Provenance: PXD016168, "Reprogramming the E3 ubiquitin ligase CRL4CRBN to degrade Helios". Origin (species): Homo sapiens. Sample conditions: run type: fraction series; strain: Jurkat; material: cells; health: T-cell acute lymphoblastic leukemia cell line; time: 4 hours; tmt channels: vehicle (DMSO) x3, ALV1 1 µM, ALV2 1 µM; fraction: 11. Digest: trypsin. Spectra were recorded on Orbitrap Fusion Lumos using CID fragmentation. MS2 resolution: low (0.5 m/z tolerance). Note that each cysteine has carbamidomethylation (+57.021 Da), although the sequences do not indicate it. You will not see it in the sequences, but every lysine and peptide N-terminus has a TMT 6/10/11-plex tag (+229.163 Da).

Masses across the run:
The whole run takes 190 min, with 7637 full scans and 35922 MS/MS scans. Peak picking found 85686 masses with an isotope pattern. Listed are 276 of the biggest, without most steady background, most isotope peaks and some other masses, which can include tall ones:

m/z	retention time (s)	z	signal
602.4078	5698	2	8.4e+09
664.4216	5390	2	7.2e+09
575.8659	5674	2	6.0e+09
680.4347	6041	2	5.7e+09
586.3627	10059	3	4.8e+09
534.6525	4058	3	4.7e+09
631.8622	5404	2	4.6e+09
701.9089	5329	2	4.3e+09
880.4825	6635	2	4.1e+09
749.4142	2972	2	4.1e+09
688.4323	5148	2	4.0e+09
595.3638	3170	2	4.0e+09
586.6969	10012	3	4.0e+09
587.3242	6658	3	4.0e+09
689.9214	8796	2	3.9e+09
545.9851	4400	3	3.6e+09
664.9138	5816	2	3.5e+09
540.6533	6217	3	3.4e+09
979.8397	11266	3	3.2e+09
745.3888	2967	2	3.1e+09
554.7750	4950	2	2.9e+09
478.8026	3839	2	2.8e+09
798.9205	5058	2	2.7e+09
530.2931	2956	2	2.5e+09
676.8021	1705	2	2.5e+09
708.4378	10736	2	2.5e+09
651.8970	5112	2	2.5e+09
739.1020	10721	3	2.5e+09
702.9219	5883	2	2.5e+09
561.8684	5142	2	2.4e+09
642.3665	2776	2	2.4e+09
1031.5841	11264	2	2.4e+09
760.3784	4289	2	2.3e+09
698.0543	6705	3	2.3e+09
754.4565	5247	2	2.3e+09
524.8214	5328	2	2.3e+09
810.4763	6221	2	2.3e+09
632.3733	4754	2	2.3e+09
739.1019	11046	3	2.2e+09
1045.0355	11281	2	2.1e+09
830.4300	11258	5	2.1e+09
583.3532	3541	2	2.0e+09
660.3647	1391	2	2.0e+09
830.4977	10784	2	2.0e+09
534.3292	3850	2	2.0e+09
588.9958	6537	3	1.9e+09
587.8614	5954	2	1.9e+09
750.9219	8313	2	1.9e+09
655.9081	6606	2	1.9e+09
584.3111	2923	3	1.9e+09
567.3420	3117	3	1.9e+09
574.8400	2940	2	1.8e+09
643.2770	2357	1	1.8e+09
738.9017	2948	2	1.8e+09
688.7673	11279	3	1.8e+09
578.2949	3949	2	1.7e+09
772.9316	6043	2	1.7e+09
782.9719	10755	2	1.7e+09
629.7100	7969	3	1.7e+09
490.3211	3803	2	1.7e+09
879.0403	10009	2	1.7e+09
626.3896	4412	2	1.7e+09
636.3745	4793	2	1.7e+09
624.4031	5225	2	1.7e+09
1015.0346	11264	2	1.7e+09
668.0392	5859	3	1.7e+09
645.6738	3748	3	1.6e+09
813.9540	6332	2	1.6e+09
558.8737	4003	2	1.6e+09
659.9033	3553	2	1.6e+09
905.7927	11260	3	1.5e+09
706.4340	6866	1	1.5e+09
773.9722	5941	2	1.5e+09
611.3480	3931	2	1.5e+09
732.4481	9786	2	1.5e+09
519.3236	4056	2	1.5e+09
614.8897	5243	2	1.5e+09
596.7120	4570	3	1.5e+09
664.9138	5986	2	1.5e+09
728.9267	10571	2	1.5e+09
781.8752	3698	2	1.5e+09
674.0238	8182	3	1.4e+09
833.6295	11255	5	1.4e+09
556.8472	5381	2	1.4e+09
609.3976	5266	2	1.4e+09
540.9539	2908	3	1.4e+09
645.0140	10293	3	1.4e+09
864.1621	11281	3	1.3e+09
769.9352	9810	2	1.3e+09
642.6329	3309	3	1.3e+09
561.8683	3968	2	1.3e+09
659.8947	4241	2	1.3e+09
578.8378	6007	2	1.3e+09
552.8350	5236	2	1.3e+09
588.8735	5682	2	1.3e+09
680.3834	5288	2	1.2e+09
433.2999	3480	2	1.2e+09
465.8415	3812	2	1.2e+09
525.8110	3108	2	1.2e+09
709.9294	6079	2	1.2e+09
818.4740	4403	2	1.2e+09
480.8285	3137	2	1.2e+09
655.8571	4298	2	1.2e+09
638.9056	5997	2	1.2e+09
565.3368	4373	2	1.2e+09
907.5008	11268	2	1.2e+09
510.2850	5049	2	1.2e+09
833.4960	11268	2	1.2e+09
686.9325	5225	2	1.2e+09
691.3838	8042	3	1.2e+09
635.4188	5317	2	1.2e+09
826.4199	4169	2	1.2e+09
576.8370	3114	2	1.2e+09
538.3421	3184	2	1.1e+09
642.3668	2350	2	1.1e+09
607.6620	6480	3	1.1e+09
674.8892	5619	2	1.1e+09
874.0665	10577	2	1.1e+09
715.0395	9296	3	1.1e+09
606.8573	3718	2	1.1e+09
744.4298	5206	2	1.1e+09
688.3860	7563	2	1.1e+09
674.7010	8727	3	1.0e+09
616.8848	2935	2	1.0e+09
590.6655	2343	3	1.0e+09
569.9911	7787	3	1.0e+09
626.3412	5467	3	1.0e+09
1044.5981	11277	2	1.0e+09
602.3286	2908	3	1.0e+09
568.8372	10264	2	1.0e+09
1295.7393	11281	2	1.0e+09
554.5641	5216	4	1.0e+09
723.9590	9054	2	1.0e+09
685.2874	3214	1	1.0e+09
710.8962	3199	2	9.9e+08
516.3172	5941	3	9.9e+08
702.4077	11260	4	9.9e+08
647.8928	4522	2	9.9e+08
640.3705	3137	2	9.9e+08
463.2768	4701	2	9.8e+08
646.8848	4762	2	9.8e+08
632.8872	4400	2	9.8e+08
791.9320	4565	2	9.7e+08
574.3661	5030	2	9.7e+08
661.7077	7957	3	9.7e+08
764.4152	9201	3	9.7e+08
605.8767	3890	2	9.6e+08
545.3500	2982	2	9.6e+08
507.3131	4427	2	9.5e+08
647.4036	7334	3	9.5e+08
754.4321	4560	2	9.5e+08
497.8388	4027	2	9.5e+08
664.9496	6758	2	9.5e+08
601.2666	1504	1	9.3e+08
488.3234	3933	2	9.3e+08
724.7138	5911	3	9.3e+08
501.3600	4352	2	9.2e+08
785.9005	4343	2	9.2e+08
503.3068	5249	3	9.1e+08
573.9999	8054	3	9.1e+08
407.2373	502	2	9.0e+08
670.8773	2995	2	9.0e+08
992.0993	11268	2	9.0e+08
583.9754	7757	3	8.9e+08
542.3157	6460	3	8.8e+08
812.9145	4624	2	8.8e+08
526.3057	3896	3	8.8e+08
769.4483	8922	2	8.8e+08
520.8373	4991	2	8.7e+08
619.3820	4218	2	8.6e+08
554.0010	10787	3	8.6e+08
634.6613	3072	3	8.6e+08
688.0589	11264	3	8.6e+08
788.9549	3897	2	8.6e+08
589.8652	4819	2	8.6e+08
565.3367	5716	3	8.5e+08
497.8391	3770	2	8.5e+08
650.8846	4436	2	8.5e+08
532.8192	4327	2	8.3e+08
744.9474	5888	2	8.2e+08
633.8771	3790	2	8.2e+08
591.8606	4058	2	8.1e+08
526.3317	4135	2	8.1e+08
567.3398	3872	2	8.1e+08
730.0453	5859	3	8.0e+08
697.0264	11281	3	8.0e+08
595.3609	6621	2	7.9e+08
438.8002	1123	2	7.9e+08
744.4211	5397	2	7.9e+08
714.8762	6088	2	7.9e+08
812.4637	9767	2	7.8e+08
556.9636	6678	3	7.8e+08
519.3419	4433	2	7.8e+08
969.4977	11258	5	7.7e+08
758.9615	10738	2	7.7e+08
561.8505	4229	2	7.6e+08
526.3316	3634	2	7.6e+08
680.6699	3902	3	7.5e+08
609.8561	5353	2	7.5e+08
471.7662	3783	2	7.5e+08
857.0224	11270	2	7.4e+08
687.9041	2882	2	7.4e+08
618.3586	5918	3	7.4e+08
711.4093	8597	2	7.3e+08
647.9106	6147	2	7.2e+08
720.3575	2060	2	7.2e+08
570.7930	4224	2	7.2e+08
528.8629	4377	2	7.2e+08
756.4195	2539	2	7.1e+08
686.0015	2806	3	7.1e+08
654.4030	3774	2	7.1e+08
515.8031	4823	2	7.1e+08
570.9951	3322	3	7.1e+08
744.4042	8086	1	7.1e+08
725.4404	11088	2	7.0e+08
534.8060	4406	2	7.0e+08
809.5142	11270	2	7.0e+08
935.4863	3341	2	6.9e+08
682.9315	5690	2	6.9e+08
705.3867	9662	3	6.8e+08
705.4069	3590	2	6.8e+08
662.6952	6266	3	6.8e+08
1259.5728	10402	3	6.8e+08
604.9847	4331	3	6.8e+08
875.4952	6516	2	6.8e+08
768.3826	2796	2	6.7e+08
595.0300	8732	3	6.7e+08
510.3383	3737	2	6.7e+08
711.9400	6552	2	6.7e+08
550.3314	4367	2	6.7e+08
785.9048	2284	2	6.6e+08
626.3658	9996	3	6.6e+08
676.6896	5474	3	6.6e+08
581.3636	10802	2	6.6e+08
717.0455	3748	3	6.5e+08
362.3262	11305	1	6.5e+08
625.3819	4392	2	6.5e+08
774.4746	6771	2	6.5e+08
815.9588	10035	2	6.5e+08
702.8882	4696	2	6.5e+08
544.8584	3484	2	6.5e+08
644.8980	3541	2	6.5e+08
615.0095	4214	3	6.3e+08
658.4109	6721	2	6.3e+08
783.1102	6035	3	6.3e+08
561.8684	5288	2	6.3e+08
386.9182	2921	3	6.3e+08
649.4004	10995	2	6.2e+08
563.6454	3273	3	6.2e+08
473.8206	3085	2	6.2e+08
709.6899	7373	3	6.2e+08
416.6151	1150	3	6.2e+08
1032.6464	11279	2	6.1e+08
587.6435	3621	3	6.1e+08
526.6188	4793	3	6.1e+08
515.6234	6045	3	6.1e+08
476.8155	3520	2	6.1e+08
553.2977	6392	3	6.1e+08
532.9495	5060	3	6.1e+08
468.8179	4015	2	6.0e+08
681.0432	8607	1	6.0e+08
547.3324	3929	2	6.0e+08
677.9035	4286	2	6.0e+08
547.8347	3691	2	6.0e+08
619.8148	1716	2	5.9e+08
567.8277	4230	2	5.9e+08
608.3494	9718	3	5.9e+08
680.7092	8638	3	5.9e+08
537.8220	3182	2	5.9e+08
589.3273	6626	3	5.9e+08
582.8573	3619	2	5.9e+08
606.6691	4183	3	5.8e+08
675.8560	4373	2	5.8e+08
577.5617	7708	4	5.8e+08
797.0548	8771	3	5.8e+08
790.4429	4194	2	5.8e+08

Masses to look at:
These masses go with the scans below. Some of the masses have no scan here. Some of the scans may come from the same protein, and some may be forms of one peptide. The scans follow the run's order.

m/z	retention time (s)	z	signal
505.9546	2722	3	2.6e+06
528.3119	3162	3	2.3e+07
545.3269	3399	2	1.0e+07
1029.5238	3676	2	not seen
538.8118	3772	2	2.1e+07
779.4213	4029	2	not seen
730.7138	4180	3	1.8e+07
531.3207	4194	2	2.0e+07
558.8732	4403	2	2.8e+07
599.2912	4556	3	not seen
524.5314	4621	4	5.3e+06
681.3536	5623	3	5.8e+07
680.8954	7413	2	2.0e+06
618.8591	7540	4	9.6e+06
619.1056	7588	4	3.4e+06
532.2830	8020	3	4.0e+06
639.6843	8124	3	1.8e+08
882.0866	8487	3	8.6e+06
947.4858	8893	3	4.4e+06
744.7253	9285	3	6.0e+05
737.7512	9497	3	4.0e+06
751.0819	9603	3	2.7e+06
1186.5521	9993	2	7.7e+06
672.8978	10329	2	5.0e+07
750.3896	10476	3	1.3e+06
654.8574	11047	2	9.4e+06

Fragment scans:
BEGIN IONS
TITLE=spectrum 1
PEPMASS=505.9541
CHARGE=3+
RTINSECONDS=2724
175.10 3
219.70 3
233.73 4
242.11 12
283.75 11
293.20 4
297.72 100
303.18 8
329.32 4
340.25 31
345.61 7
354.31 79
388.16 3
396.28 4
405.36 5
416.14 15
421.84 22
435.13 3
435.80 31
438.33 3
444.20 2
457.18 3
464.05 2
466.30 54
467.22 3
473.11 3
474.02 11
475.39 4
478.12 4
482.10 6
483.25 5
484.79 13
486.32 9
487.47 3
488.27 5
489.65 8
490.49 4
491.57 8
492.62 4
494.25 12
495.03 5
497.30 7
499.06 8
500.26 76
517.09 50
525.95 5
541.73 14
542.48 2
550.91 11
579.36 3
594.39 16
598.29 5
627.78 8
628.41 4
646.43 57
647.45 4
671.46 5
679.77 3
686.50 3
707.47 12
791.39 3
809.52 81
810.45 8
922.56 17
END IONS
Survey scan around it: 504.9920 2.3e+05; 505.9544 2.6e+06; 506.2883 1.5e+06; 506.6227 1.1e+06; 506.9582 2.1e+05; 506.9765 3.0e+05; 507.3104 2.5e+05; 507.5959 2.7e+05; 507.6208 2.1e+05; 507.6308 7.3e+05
Sequences that fit:
1. VHQLYETIQR (near certain)
Fragment annotation: 175.10 (y1+); 297.72 (b3++); 303.18 (y2+); 329.32 (b1+); 354.31 (b4++); 405.36 (y6++); 435.80 (b5++); 438.33 (a2+); 466.30 (b2+); 467.22 (b2+ isotope); 491.57 (b6-H2O++); 525.95 (y8++); 541.73 (b7-H2O++); 550.91 (b7++); 594.39 (b3+ or y9++); 628.41 (y5-H2O+); 646.43 (y5+); 647.45 (y5+ isotope); 671.46 (b9++); 707.47 (b4+); 791.39 (y6-H2O+); 809.52 (y6+); 810.45 (y6+ isotope); 922.56 (y7+)

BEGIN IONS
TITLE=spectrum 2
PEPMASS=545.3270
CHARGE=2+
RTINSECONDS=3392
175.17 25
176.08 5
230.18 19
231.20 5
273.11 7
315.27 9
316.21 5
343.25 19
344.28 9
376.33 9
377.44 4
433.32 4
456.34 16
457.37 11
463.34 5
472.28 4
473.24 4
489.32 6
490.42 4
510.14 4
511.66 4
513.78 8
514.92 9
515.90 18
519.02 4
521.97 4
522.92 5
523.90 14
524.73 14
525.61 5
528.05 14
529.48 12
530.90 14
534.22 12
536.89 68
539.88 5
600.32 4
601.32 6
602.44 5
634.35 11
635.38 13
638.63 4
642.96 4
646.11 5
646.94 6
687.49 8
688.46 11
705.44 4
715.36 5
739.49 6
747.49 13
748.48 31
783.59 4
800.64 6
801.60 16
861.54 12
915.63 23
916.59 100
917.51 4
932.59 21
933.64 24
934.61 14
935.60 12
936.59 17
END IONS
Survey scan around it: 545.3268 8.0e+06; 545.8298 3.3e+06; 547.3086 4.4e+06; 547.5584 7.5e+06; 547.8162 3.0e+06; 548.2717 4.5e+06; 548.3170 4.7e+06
Sequences that fit:
1. LLSGSLDR (near certain)
Fragment annotation: 175.17 (y1+); 273.11 (y2-NH3+); 315.27 (a1+); 343.25 (b1+); 456.34 (b2+); 472.28 (y4-H2O+); 600.32 (b4+); 634.35 (y6+); 687.49 (b5+); 747.49 (y7+); 800.64 (b6+); 915.63 (b7+)

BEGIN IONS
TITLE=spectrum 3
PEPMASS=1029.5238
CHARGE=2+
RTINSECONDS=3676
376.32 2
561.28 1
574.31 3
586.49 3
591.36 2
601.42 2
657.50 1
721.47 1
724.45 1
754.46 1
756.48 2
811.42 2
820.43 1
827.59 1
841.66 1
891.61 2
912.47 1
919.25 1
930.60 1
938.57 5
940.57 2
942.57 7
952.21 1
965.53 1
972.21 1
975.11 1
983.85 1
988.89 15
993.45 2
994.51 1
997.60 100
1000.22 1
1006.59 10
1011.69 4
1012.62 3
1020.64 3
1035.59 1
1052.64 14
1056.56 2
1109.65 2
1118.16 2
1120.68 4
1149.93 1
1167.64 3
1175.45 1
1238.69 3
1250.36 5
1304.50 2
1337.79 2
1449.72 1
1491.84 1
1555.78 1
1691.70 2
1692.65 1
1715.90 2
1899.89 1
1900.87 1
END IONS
Sequences that fit:
1. LCAM(ox)VADNPSYNTK (near certain)
Fragment annotation: 376.32 (y1+); 754.46 (y4+); 891.61 (b6+); 938.57 (y6+); 1006.59 (b7+); 1020.64 (p-H2O++); 1052.64 (y7+); 1120.68 (b8+); 1167.64 (y8+); 1238.69 (y9+); 1337.79 (y10+)

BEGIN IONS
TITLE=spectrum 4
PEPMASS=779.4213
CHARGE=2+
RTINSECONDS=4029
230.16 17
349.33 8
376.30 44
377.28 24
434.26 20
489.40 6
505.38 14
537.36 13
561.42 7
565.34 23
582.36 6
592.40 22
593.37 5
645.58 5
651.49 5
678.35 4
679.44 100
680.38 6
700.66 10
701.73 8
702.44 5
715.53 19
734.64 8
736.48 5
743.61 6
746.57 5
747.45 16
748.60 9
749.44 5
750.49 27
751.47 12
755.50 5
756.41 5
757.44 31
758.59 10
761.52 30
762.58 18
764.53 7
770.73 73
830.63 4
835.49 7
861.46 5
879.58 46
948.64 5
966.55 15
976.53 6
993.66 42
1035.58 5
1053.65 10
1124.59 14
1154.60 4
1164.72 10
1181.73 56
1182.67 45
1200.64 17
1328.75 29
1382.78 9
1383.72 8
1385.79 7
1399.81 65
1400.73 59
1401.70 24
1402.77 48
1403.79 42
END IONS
Sequences that fit:
1. FGMNVTSSEK (near certain)
Fragment annotation: 349.33 (a1+); 376.30 (y1+); 377.28 (b1+); 434.26 (b2+); 505.38 (y2+); 537.36 (a3+); 565.34 (b3+); 582.36 (y9-H2O++); 592.40 (y3+); 593.37 (y3+ isotope); 651.49 (a4+); 679.44 (y4+ or b4+); 750.49 (a5+); 761.52 (b5-NH3+); 762.58 (b5-NH3+ isotope); 770.73 (p-H2O++); 879.58 (y6+); 948.64 (b7-H2O+); 966.55 (b7+); 976.53 (y7-NH3+); 993.66 (y7+); 1035.58 (b8-H2O+); 1053.65 (b8+); 1124.59 (y8+); 1154.60 (a9+); 1164.72 (y9-NH3+ or b9-H2O+); 1181.73 (y9+)

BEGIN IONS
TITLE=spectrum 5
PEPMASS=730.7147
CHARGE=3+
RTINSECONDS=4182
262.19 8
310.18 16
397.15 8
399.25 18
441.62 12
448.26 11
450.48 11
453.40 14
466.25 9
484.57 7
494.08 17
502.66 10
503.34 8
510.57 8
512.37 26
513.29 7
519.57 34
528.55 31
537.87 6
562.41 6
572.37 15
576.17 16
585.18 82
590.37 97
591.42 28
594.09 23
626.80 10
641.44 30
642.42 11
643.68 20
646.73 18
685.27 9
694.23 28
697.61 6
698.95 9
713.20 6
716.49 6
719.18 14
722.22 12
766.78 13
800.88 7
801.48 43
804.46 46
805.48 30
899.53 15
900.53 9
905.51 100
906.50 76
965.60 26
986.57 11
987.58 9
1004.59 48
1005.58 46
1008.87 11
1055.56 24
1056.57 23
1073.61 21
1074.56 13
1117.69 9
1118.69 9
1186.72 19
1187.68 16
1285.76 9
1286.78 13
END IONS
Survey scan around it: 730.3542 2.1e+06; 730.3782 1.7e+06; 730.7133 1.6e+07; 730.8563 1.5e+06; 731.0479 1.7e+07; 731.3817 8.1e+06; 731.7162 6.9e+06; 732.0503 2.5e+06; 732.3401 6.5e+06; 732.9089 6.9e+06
Sequences that fit:
1. TTGTPPDSSLVTYELHSR (near certain)
Fragment annotation: 262.19 (y2+); 399.25 (y3+); 450.48 (b7++); 453.40 (y7++); 512.37 (y4+); 513.29 (y4+ isotope); 528.55 (b9-H2O++); 572.37 (b4-H2O+); 585.18 (b10-H2O++); 590.37 (b4+); 591.42 (b4+ isotope); 594.09 (b10++ or y10-H2O++); 641.44 (y5+); 642.42 (y5+ isotope); 643.68 (b11++); 646.73 (y11++); 694.23 (b12++); 800.88 (y14++); 804.46 (y6+); 805.48 (y6+ isotope); 899.53 (b7+); 900.53 (b7+ isotope); 905.51 (y7+); 986.57 (b8+); 1004.59 (y8+); 1008.87 (b17++); 1055.56 (b9-H2O+); 1073.61 (b9+); 1074.56 (b9+ isotope); 1117.69 (y9+); 1186.72 (b10+); 1187.68 (b10+ isotope); 1285.76 (b11+)

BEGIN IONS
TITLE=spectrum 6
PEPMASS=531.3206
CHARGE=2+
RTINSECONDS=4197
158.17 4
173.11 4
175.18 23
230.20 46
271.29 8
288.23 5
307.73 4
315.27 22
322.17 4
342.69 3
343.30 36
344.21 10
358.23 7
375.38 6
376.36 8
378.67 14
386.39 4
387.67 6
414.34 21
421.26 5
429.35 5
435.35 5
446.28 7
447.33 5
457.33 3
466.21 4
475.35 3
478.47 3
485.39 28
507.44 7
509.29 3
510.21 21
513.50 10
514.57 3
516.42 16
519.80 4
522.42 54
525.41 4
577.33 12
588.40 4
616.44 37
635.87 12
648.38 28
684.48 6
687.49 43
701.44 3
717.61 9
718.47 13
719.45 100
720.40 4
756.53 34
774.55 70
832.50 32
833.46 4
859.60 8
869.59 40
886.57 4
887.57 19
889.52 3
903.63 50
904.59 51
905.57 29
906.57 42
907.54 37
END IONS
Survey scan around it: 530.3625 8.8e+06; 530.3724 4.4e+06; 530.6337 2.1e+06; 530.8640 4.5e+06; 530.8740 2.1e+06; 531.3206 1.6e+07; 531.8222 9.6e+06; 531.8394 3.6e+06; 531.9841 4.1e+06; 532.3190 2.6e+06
Sequences that fit:
1. LAAMASIR (near certain)
Fragment annotation: 158.17 (y1-NH3+); 175.18 (y1+); 271.29 (y2-NH3+); 288.23 (y2+); 315.27 (a1+); 343.30 (b1+); 358.23 (y3-NH3+); 375.38 (y3+); 386.39 (a2+); 414.34 (b2+); 429.35 (y4-NH3+); 446.28 (y4+); 457.33 (a3+); 485.39 (b3+); 522.42 (p-H2O++); 577.33 (y5+); 588.40 (a4+); 616.44 (b4+); 648.38 (y6+); 687.49 (b5+); 701.44 (y7-H2O+); 719.45 (y7+); 720.40 (y7+ isotope); 756.53 (b6-H2O+); 774.55 (b6+); 859.60 (a7+); 869.59 (b7-H2O+); 887.57 (b7+)

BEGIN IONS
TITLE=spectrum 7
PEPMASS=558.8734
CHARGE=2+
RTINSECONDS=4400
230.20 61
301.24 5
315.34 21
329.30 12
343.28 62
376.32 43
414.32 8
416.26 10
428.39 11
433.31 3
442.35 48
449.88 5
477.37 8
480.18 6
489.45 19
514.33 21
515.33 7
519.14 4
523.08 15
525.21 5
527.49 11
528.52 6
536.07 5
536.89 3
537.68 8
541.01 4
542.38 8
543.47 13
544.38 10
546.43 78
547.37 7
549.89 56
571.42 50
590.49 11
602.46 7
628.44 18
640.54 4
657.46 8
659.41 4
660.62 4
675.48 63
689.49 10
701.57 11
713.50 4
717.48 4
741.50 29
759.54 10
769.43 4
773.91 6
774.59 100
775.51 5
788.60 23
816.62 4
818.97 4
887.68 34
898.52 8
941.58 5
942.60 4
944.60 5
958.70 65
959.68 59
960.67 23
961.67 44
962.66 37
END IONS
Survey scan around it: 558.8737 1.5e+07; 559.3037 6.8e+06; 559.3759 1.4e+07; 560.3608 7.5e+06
Sequences that fit: no reliable match

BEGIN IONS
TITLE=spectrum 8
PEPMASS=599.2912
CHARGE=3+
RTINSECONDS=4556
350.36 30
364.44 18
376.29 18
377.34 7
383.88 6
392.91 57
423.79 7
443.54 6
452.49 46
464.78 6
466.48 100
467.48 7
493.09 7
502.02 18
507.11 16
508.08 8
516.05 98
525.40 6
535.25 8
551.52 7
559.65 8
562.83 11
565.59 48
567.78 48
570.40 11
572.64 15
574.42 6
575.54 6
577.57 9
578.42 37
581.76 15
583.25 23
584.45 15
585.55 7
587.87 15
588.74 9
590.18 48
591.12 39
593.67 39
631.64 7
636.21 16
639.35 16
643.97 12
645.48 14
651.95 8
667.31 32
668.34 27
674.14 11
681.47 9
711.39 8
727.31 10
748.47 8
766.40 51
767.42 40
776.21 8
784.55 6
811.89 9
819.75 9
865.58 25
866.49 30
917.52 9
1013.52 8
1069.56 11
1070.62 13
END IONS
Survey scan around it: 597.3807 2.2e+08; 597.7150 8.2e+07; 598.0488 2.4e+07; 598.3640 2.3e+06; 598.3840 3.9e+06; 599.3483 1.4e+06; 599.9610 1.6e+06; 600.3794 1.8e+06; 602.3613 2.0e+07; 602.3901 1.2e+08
Sequences that fit:
1. MNDHGFVVCAFNR (near certain)
Fragment annotation: 364.44 (b4++); 383.88 (y6++); 392.91 (b5++); 466.48 (b6++); 516.05 (b7++); 535.25 (y9++); 565.59 (b8++); 590.18 (b3+); 593.67 (p-H2O+++); 645.48 (b9++); 667.31 (y5+); 727.31 (b4+); 766.40 (y6+); 784.55 (b5+); 865.58 (y7+); 1013.52 (b7-NH3+); 1069.56 (y9+)

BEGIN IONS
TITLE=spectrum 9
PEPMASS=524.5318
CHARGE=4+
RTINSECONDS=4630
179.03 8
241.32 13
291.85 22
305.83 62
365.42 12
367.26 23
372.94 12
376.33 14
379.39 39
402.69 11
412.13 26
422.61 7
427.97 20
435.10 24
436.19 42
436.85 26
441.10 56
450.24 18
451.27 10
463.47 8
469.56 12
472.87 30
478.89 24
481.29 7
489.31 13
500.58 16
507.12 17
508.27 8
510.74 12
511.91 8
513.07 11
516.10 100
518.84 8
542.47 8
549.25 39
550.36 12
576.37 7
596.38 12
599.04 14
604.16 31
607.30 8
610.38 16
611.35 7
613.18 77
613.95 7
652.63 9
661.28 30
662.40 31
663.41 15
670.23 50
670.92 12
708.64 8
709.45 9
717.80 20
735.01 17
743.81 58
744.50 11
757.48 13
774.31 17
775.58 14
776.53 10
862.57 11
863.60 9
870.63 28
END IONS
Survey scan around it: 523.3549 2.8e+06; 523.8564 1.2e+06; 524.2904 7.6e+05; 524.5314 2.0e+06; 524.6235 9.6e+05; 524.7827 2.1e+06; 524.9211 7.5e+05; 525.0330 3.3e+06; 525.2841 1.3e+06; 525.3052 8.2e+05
Sequences that fit:
1. HNEFNPQHSLLVQFR (near certain)
Fragment annotation: 241.32 (b2++); 305.83 (b3++); 367.26 (b1+); 379.39 (b4++); 422.61 (y7-H2O++); 436.19 (b5++); 441.10 (b9+++); 450.24 (y3+); 481.29 (b2+); 500.58 (y8++); 549.25 (y4+); 550.36 (y4+ isotope); 610.38 (b3+); 611.35 (b3+ isotope); 613.18 (y10++); 662.40 (y5+); 663.41 (y5+ isotope); 670.23 (y11++); 743.81 (y12++); 757.48 (b4+ or y6-H2O+); 775.58 (y6+); 862.57 (y7+)

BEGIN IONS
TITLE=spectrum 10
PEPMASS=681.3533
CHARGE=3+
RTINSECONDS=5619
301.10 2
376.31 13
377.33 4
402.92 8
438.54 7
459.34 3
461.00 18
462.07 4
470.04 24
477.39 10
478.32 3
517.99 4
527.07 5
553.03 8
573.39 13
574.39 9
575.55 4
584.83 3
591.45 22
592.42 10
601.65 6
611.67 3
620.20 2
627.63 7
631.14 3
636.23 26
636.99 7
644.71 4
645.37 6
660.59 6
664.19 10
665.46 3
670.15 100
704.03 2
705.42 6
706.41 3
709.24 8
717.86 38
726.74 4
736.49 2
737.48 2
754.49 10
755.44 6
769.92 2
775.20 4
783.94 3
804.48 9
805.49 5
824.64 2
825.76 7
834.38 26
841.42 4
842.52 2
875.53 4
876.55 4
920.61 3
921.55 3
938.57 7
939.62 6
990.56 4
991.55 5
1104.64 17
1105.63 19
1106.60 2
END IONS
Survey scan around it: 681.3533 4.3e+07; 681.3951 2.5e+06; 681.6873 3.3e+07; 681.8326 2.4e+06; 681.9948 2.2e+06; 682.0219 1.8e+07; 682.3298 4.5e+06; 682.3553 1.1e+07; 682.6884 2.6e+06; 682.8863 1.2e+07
Relative to scan 3, this peptide measures about 15.99 Da lighter. Recurring here: scan 3's y1+, y4+ and y6+. Moved by the same mass: scan 3's b6+ to 875.53, b7+ to 990.56, b8+ to 1104.64.
Sequences that fit:
1. LCAMVADNPSYNTK (near certain)
Fragment annotation: 376.31 (y1+); 377.33 (y1+ isotope); 459.34 (y2-H2O+); 470.04 (y6++); 477.39 (y2+); 478.32 (y2+ isotope); 573.39 (y3-H2O+); 591.45 (y3+); 592.42 (y3+ isotope); 705.42 (b4+); 706.41 (b4+ isotope); 736.49 (y4-H2O+); 754.49 (y4+); 755.44 (y4+ isotope); 804.48 (b5+); 805.49 (b5+ isotope); 834.38 (b13++); 875.53 (b6+); 921.55 (y6-NH3+); 938.57 (y6+); 990.56 (b7+); 1104.64 (b8+)

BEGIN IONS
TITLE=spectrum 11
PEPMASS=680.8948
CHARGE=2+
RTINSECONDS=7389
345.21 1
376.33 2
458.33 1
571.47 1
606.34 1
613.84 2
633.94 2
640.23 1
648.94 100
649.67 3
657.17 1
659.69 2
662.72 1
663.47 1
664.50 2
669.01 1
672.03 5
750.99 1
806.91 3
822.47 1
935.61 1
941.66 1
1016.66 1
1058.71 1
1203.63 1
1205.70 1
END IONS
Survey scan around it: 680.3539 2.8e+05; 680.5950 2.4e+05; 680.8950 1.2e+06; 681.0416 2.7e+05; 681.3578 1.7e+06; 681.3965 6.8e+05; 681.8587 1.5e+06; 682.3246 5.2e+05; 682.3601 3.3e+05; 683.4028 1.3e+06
Sequences that fit:
1. DLIQM(ox)LVQR (very likely)
Fragment annotation: 672.03 (p-H2O++); 1058.71 (b7+)

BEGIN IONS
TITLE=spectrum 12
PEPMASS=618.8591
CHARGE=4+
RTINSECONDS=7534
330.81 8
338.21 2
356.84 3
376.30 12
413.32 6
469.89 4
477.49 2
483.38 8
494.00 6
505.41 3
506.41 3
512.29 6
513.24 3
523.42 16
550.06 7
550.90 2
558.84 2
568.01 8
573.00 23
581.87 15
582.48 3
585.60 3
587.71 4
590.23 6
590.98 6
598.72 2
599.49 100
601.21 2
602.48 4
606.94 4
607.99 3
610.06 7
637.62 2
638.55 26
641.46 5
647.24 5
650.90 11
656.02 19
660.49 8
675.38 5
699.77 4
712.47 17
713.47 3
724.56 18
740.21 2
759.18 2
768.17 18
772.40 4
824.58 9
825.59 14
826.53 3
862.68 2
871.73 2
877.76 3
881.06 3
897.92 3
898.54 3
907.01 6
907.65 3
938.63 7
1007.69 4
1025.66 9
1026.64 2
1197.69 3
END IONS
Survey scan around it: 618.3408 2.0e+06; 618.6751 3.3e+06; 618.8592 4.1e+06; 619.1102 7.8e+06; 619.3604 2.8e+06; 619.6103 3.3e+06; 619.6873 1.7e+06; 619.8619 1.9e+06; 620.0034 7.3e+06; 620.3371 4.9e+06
Sequences that fit:
1. TPNGLILSHLPNGPTAHFK (near certain)
Fragment annotation: 330.81 (y3++); 376.30 (y1+); 505.41 (y2-H2O+); 523.42 (y2+); 573.00 (b9-H2O++); 581.87 (b9++); 599.49 (y9++); 638.55 (b10++); 650.90 (b17+++); 656.02 (y10++); 660.49 (y3+); 712.47 (b5+); 724.56 (y11++); 768.17 (y12++); 824.58 (y13++); 825.59 (b6+); 826.53 (b6+ isotope); 871.73 (b15++); 881.06 (y14++); 938.63 (b7+); 1007.69 (b8-H2O+); 1025.66 (b8+); 1026.64 (b8+ isotope); 1197.69 (y9+)

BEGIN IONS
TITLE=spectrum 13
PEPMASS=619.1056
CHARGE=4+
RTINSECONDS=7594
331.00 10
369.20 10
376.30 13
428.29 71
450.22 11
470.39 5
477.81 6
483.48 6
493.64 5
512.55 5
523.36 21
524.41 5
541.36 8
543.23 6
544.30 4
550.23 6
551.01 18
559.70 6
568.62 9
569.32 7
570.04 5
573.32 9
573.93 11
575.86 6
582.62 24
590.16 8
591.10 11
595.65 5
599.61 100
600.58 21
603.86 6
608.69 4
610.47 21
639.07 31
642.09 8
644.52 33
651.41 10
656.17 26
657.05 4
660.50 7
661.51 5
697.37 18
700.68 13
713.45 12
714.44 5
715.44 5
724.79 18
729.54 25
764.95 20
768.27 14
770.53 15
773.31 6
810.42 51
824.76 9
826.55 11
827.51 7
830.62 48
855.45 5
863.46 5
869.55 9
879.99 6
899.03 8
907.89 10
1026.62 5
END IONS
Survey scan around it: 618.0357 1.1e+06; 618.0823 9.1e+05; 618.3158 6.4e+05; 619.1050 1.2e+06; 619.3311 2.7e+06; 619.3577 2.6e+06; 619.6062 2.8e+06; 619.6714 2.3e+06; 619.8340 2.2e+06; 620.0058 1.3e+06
Relative to scan 12, this peptide measures about 0.99 Da heavier. The peaks in common include scan 12's y1+, y2+, y3+, y9++, y10++, y11++, y12++ and y13++.
Sequences that fit:
1. TPN(deam)GLILSHLPNGPTAHFK (very likely)
Fragment annotation: 376.30 (y1+); 428.29 (b2+); 523.36 (y2+); 524.41 (y2+ isotope); 551.01 (y8++); 573.32 (b9-H2O++); 582.62 (b9++); 599.61 (y9++); 639.07 (b10++); 644.52 (y16+++); 656.17 (y10++); 660.50 (y3+); 713.45 (b5+); 724.79 (y11++); 768.27 (y12++); 824.76 (y13++); 826.55 (b6+); 827.51 (b6+ isotope); 907.89 (b16++); 1026.62 (b8+)

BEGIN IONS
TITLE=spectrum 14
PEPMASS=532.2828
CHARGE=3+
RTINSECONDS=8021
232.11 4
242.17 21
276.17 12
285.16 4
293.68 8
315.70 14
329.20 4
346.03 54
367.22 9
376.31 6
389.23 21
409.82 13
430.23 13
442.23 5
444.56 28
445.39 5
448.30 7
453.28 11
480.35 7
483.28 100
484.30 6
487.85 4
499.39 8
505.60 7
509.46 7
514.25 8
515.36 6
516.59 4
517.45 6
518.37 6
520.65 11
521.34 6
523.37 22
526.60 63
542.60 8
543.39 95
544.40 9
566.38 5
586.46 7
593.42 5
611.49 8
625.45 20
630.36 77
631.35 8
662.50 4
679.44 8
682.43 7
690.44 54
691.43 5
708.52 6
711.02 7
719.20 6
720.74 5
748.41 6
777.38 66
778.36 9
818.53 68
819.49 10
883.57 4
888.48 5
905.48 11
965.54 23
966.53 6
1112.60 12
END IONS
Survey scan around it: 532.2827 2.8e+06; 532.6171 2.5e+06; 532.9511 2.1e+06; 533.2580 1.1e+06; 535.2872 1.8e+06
Sequences that fit:
1. EALFQFFHNGR (near certain)
Fragment annotation: 232.11 (y2+); 242.17 (y4++); 315.70 (y5++); 329.20 (y3-NH3+); 346.03 (y3+ or b4++); 389.23 (y6++); 409.82 (b5++); 430.23 (b2+); 453.28 (y7++); 483.28 (y4+); 484.30 (y4+ isotope); 543.39 (b3+); 544.40 (b3+ isotope); 625.45 (b8++); 630.36 (y5+); 631.35 (y5+ isotope); 682.43 (b9++); 690.44 (b4+); 691.43 (b4+ isotope); 711.02 (b10++); 777.38 (y6+); 778.36 (y6+ isotope); 818.53 (b5+); 819.49 (b5+ isotope); 888.48 (y7-NH3+); 905.48 (y7+); 965.54 (b6+); 966.53 (b6+ isotope); 1112.60 (b7+)

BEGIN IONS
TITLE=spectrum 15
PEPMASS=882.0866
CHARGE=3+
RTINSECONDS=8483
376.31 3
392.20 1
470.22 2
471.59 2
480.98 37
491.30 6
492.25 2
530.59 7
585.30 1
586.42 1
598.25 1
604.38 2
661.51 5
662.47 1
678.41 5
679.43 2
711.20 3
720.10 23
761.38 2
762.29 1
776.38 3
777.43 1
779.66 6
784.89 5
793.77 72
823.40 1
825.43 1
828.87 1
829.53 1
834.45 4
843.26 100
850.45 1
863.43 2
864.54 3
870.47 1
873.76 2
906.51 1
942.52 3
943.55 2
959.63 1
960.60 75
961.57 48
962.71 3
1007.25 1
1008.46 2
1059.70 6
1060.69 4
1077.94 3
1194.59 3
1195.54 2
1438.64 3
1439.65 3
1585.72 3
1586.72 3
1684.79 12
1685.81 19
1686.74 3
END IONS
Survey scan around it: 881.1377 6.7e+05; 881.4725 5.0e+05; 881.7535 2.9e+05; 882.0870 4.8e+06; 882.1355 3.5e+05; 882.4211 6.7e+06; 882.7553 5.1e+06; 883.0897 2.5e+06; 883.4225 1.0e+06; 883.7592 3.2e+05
Sequences that fit:
1. AS(ph)PITNDGEDEFVPSDGLDK (near certain)
Fragment annotation: 376.31 (y1+); 480.98 (y7++); 491.30 (y2+); 492.25 (y2+ isotope); 530.59 (y8++); 604.38 (y3+); 661.51 (y4+); 662.47 (y4+ isotope); 678.41 (b4+); 679.43 (b4+ isotope); 720.10 (b11++); 761.38 (b5-H2O+); 762.29 (b5-H2O+ isotope); 776.38 (y5+); 777.43 (y5+ isotope); 793.77 (b12++ or b13-H3PO4++); 843.26 (b13++); 942.52 (y7-H2O+); 960.60 (y7+); 961.57 (y7+ isotope); 1059.70 (y8+); 1060.69 (y8+ isotope); 1194.59 (b9+); 1195.54 (b9+ isotope); 1438.64 (b11+); 1439.65 (b11+ isotope); 1585.72 (b12+); 1586.72 (b13-H3PO4+); 1684.79 (b13+)

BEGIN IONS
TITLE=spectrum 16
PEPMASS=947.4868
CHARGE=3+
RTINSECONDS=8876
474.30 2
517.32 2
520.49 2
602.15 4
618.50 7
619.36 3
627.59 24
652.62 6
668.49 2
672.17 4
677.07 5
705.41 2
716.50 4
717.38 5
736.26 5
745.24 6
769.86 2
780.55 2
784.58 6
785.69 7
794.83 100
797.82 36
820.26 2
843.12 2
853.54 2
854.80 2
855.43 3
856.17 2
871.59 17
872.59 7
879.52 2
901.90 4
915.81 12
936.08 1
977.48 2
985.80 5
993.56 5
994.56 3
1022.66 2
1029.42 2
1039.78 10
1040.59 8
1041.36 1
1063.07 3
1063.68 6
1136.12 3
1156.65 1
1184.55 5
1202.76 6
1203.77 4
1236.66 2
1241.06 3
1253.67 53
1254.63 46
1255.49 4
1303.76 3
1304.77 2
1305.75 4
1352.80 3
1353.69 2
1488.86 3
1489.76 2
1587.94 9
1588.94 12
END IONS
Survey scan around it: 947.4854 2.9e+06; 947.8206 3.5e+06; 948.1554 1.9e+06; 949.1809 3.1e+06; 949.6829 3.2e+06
Sequences that fit:
1. SISGPLSPAYTGQVPYNYNQLEGR (near certain)
Fragment annotation: 474.30 (y4+); 627.59 (y10++); 677.07 (y11++); 716.50 (y6+); 784.58 (b6+); 785.69 (b14-H2O++); 794.83 (b14++); 820.26 (y14++); 871.59 (b7+); 872.59 (b7+ isotope); 879.52 (y7+); 915.81 (b16-H2O++); 985.80 (y17++); 993.56 (y8+); 994.56 (y8+ isotope); 1039.78 (b9+); 1063.07 (b18++); 1156.65 (y9+); 1202.76 (b10+); 1203.77 (b10+ isotope); 1253.67 (y10+); 1254.63 (y10+ isotope); 1303.76 (b11+); 1304.77 (b11+ isotope); 1352.80 (y11+); 1353.69 (y11+ isotope); 1488.86 (b13+); 1489.76 (b13+ isotope); 1587.94 (b14+)

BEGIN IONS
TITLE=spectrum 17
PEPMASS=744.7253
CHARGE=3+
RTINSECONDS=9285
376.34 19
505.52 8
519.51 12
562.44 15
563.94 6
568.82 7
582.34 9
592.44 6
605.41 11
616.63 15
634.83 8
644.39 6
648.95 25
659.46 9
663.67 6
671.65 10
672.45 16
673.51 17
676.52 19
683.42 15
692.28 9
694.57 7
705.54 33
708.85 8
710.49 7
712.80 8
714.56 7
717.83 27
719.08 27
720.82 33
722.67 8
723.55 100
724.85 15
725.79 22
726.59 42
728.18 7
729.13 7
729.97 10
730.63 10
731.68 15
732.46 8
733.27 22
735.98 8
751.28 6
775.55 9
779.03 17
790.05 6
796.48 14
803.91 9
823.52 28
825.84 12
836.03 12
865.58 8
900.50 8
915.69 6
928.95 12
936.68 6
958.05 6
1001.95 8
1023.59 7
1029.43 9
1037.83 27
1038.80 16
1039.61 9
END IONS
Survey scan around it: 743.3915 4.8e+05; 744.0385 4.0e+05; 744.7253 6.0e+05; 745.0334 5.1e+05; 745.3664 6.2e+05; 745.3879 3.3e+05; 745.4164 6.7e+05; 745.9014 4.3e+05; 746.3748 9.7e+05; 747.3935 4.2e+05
Sequences that fit:
1. DRDYM(ox)AEGLIFNWK (near certain)
Fragment annotation: 376.34 (y1+); 562.44 (y2+); 563.94 (b7++); 592.44 (b8++); 648.95 (b9++); 659.46 (y3-NH3+); 676.52 (y3+); 705.54 (b10++); 779.03 (b11++); 823.52 (y4+); 836.03 (b12++); 928.95 (b13++); 936.68 (y5+)

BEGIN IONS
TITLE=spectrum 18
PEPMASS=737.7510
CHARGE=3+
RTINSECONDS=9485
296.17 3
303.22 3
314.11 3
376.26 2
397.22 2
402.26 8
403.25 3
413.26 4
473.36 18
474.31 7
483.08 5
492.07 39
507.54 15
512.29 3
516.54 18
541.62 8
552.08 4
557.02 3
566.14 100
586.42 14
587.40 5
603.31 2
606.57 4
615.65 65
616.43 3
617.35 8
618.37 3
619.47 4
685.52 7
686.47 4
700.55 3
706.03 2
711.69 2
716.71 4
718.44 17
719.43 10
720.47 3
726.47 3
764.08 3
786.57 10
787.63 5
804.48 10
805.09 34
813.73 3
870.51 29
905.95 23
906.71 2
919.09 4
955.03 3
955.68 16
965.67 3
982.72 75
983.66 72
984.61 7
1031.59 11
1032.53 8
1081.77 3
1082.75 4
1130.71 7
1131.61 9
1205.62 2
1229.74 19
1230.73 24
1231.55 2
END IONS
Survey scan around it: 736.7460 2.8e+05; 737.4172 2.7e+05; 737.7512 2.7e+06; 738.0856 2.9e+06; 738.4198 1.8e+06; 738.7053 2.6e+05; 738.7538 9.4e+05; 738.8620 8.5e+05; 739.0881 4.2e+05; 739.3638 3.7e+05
Sequences that fit:
1. QCVTPSEVVPVTVLAVQR (near certain)
Fragment annotation: 303.22 (y2+); 402.26 (y3+); 403.25 (y3+ isotope); 473.36 (y4+); 474.31 (y4+ isotope); 492.07 (y9++); 516.54 (b7++); 541.62 (y10++); 566.14 (b8++); 586.42 (y5+); 587.40 (y5+ isotope); 615.65 (b9++); 617.35 (b3+); 618.37 (b3+ isotope); 685.52 (y6+); 686.47 (y6+ isotope); 718.44 (b4+); 719.43 (b4+ isotope); 764.08 (b12++); 786.57 (y7+); 787.63 (y7+ isotope); 804.48 (b13-H2O++); 905.95 (b15++); 965.67 (y9-NH3+); 982.72 (y9+); 1031.59 (b7+); 1032.53 (b7+ isotope); 1081.77 (y10+); 1130.71 (b8+); 1229.74 (b9+)

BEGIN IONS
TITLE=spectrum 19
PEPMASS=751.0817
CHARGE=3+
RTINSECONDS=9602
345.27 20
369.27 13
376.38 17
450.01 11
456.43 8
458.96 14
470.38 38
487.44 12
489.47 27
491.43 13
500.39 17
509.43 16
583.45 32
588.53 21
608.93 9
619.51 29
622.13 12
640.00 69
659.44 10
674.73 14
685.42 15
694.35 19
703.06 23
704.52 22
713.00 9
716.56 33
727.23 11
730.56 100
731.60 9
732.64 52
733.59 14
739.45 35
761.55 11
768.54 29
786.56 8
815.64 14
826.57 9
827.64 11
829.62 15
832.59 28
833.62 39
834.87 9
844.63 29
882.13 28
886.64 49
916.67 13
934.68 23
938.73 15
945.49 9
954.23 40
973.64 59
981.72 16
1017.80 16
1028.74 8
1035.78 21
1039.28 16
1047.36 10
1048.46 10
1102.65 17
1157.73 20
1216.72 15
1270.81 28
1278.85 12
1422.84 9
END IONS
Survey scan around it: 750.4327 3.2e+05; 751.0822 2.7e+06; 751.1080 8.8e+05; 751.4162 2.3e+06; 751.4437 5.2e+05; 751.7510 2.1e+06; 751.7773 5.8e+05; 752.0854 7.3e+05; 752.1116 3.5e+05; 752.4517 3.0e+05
Sequences that fit:
1. LLYLTTTNESGVFITGHR (near certain)
Fragment annotation: 369.27 (y3+); 456.43 (b2+); 470.38 (y4+); 487.44 (y9++); 583.45 (y5+); 608.93 (y11++); 619.51 (b3+); 640.00 (b9++); 659.44 (y12++); 674.73 (b10-H2O++); 703.06 (b11-H2O++); 730.56 (y6+); 731.60 (y6+ isotope); 732.64 (b4+); 733.59 (b4+ isotope); 761.55 (b12++); 815.64 (b5-H2O+); 829.62 (y7+); 833.62 (b5+); 886.64 (y8+); 916.67 (b6-H2O+); 934.68 (b6+); 973.64 (y9+); 1017.80 (b7-H2O+); 1035.78 (b7+); 1039.28 (b17++); 1102.65 (y10+); 1216.72 (y11+); 1278.85 (b9+); 1422.84 (b11+)

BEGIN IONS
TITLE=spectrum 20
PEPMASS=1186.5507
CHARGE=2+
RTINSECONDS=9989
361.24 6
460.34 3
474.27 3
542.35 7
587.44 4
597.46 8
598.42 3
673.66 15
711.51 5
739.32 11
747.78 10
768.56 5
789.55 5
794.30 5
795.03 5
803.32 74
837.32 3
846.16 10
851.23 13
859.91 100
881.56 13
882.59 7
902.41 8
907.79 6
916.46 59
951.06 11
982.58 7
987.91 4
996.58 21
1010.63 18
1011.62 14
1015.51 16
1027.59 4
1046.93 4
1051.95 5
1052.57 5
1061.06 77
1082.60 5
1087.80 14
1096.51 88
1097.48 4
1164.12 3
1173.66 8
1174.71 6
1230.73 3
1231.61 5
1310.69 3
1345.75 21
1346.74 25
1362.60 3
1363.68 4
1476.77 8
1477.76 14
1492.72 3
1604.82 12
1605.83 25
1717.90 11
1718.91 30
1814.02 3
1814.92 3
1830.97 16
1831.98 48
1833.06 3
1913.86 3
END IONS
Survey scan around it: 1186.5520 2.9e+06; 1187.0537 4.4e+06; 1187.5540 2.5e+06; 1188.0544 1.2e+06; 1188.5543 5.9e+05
Sequences that fit:
1. MVHNGIEYGDMQLICEAY (near certain)
Fragment annotation: 361.24 (b1+); 460.34 (b2+); 542.35 (y4+); 597.46 (b3+); 598.42 (b3+ isotope); 673.66 (b10++); 711.51 (b4+); 803.32 (b12++); 859.91 (b13++); 881.56 (b6+); 882.59 (b6+ isotope); 916.46 (b14++); 982.58 (a7+); 1010.63 (b7+); 1011.62 (b7+ isotope); 1027.59 (y8+); 1096.51 (b17++); 1173.66 (b8+); 1174.71 (b8+ isotope); 1230.73 (b9+); 1345.75 (b10+); 1362.60 (y11+); 1476.77 (b11+); 1604.82 (b12+ or y13+); 1717.90 (b13+); 1814.02 (b14-NH3+); 1814.92 (b14-NH3+ isotope); 1830.97 (b14+)

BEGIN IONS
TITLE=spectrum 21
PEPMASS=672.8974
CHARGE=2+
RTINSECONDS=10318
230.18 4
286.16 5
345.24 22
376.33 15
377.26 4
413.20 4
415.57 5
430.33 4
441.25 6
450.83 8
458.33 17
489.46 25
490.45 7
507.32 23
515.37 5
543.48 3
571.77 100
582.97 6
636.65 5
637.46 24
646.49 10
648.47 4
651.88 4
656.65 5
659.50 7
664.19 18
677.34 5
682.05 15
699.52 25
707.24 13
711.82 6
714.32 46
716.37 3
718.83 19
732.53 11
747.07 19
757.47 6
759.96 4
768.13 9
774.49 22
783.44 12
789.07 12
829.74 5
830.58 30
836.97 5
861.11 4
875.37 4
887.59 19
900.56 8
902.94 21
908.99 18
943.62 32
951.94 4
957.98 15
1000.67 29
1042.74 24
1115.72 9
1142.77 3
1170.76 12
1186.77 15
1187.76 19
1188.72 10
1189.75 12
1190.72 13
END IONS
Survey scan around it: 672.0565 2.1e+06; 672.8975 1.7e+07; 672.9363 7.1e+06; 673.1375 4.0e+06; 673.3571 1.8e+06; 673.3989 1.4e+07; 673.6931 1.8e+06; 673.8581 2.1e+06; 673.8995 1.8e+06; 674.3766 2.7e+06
Sequences that fit:
1. DLIQMLVQR (near certain)
Fragment annotation: 286.16 (y2-NH3+); 345.24 (b1+); 430.33 (a2+); 458.33 (b2+); 515.37 (y4+); 543.48 (a3+); 646.49 (y5+); 664.19 (p-H2O++); 699.52 (b4+); 757.47 (y6-NH3+); 774.49 (y6+); 830.58 (b5+); 887.59 (y7+); 943.62 (b6+); 1000.67 (y8+); 1042.74 (b7+); 1142.77 (a8+); 1170.76 (b8+)

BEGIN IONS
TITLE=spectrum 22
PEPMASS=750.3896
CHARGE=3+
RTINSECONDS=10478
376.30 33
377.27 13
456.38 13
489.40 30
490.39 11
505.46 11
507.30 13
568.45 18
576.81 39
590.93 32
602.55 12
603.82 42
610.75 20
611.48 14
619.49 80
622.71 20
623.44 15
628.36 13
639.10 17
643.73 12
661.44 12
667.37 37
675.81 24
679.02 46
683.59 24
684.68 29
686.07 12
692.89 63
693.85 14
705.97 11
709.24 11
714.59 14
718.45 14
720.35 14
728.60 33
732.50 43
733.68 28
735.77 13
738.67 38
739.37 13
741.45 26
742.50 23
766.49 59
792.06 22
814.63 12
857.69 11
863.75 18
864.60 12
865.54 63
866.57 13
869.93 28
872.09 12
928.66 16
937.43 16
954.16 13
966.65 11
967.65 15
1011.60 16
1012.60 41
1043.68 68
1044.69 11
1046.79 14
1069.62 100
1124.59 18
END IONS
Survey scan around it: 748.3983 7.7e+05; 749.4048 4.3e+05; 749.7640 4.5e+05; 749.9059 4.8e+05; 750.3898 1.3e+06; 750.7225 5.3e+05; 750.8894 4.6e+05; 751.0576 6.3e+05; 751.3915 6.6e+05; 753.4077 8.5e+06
Relative to scan 8, this peptide measures about 453.30 Da heavier. Recurring here: that scan's y5+, y6+, y7+ and y9+. Shifted by that mass, divided by the ion's charge: that scan's b3+ to 1043.68 (b7+ here), b4++ to 590.93 (b8++ here), b5++ to 619.49 (b9++ here), b6++ to 692.89 (b10++ here), b8++ to 792.06 (b12++ here).
Sequences that fit:
1. LILNMNDHGFVVCAFNR (near certain)
Fragment annotation: 456.38 (b2+); 489.40 (y4-H2O+); 490.39 (y4-H2O+ isotope); 590.93 (b8++); 603.82 (y10++); 619.49 (b9++); 661.44 (y11++); 667.37 (y5+); 683.59 (b4+); 692.89 (b10++); 718.45 (y12++); 766.49 (y6+); 792.06 (b12++); 814.63 (b5+); 865.54 (y7+); 866.57 (y7+ isotope); 872.09 (b13++); 928.66 (b6+); 954.16 (y16++); 1012.60 (y8+); 1043.68 (b7+); 1044.69 (b7+ isotope); 1069.62 (y9+)

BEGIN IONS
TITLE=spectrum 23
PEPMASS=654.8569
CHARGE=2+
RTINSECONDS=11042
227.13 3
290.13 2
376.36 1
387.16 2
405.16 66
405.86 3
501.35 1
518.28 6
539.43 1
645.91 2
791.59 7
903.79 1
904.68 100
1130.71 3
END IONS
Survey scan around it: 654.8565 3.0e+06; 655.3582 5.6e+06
Sequences that fit:
1. VITTFLPEC (very likely)
Fragment annotation: 290.13 (y2-H2O+); 387.16 (y3-H2O+); 405.16 (y3+); 518.28 (y4+); 791.59 (b5+); 904.68 (b6+); 1130.71 (b8+)

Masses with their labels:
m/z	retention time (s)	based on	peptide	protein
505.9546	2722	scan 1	VHQLYETIQR	DCTN2
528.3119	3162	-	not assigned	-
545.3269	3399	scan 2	LLSGSLDR	UTP15
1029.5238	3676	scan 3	LCAM(ox)VADNPSYNTK	LIG3
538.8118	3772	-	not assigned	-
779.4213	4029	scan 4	FGMNVTSSEK	MTMR14
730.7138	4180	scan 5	TTGTPPDSSLVTYELHSR	DCTN2
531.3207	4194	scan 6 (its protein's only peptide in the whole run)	LAAMASIR	MRPL13 (rests on one peptide)
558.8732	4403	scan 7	not assigned	-
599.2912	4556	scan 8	MNDHGFVVCAFNR	PGD
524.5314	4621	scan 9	HNEFNPQHSLLVQFR	SMAD5
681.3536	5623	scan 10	LCAMVADNPSYNTK	LIG3
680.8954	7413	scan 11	DLIQM(ox)LVQR	TOP2B
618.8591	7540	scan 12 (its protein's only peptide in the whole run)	TPNGLILSHLPNGPTAHFK	RPF1 (rests on one peptide)
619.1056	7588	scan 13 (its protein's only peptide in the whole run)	TPN(deam)GLILSHLPNGPTAHFK	RPF1 (rests on one peptide)
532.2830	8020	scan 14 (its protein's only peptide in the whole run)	EALFQFFHNGR	IP6K2 (rests on one peptide)
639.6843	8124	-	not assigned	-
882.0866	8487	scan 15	AS(ph)PITNDGEDEFVPSDGLDK	TOP2B
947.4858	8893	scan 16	SISGPLSPAYTGQVPYNYNQLEGR	SPTBN1
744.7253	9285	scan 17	DRDYM(ox)AEGLIFNWK	MTMR14
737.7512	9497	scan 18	QCVTPSEVVPVTVLAVQR	RADX
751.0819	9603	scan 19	LLYLTTTNESGVFITGHR	RADX
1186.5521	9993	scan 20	MVHNGIEYGDMQLICEAY	PGD
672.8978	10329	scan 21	DLIQMLVQR	TOP2B
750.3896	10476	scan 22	LILNMNDHGFVVCAFNR	PGD
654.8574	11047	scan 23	VITTFLPEC	TUT4

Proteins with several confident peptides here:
- Scans 1 and 5: 2 peptides of Dynactin subunit 2 (DCTN2, Q13561). These scans cover residues 195-212 and 309-318 of its 401 residues.
- Scans 4 and 17: 2 peptides of Phosphatidylinositol-3,5-bisphosphate 3-phosphatase MTMR14 (MTMR14, Q8NCE2). These scans cover residues 223-232 and 260-273 of its 650 residues.
- Scans 8, 20 and 22: 3 peptides of 6-phosphogluconate dehydrogenase, decarboxylating (PGD, P52209). These scans cover residues 18-34 and 185-202 of its 483 residues.
- Scans 11, 15 and 21: 2 peptides of DNA topoisomerase 2-beta (TOP2B, Q02880). These scans cover residues 1093-1101 and 1399-1418 of its 1626 residues.
- Scans 18 and 19: 2 peptides of RPA-related protein RADX (RADX, Q6NSI4). These scans cover residues 59-76 and 455-472 of its 855 residues.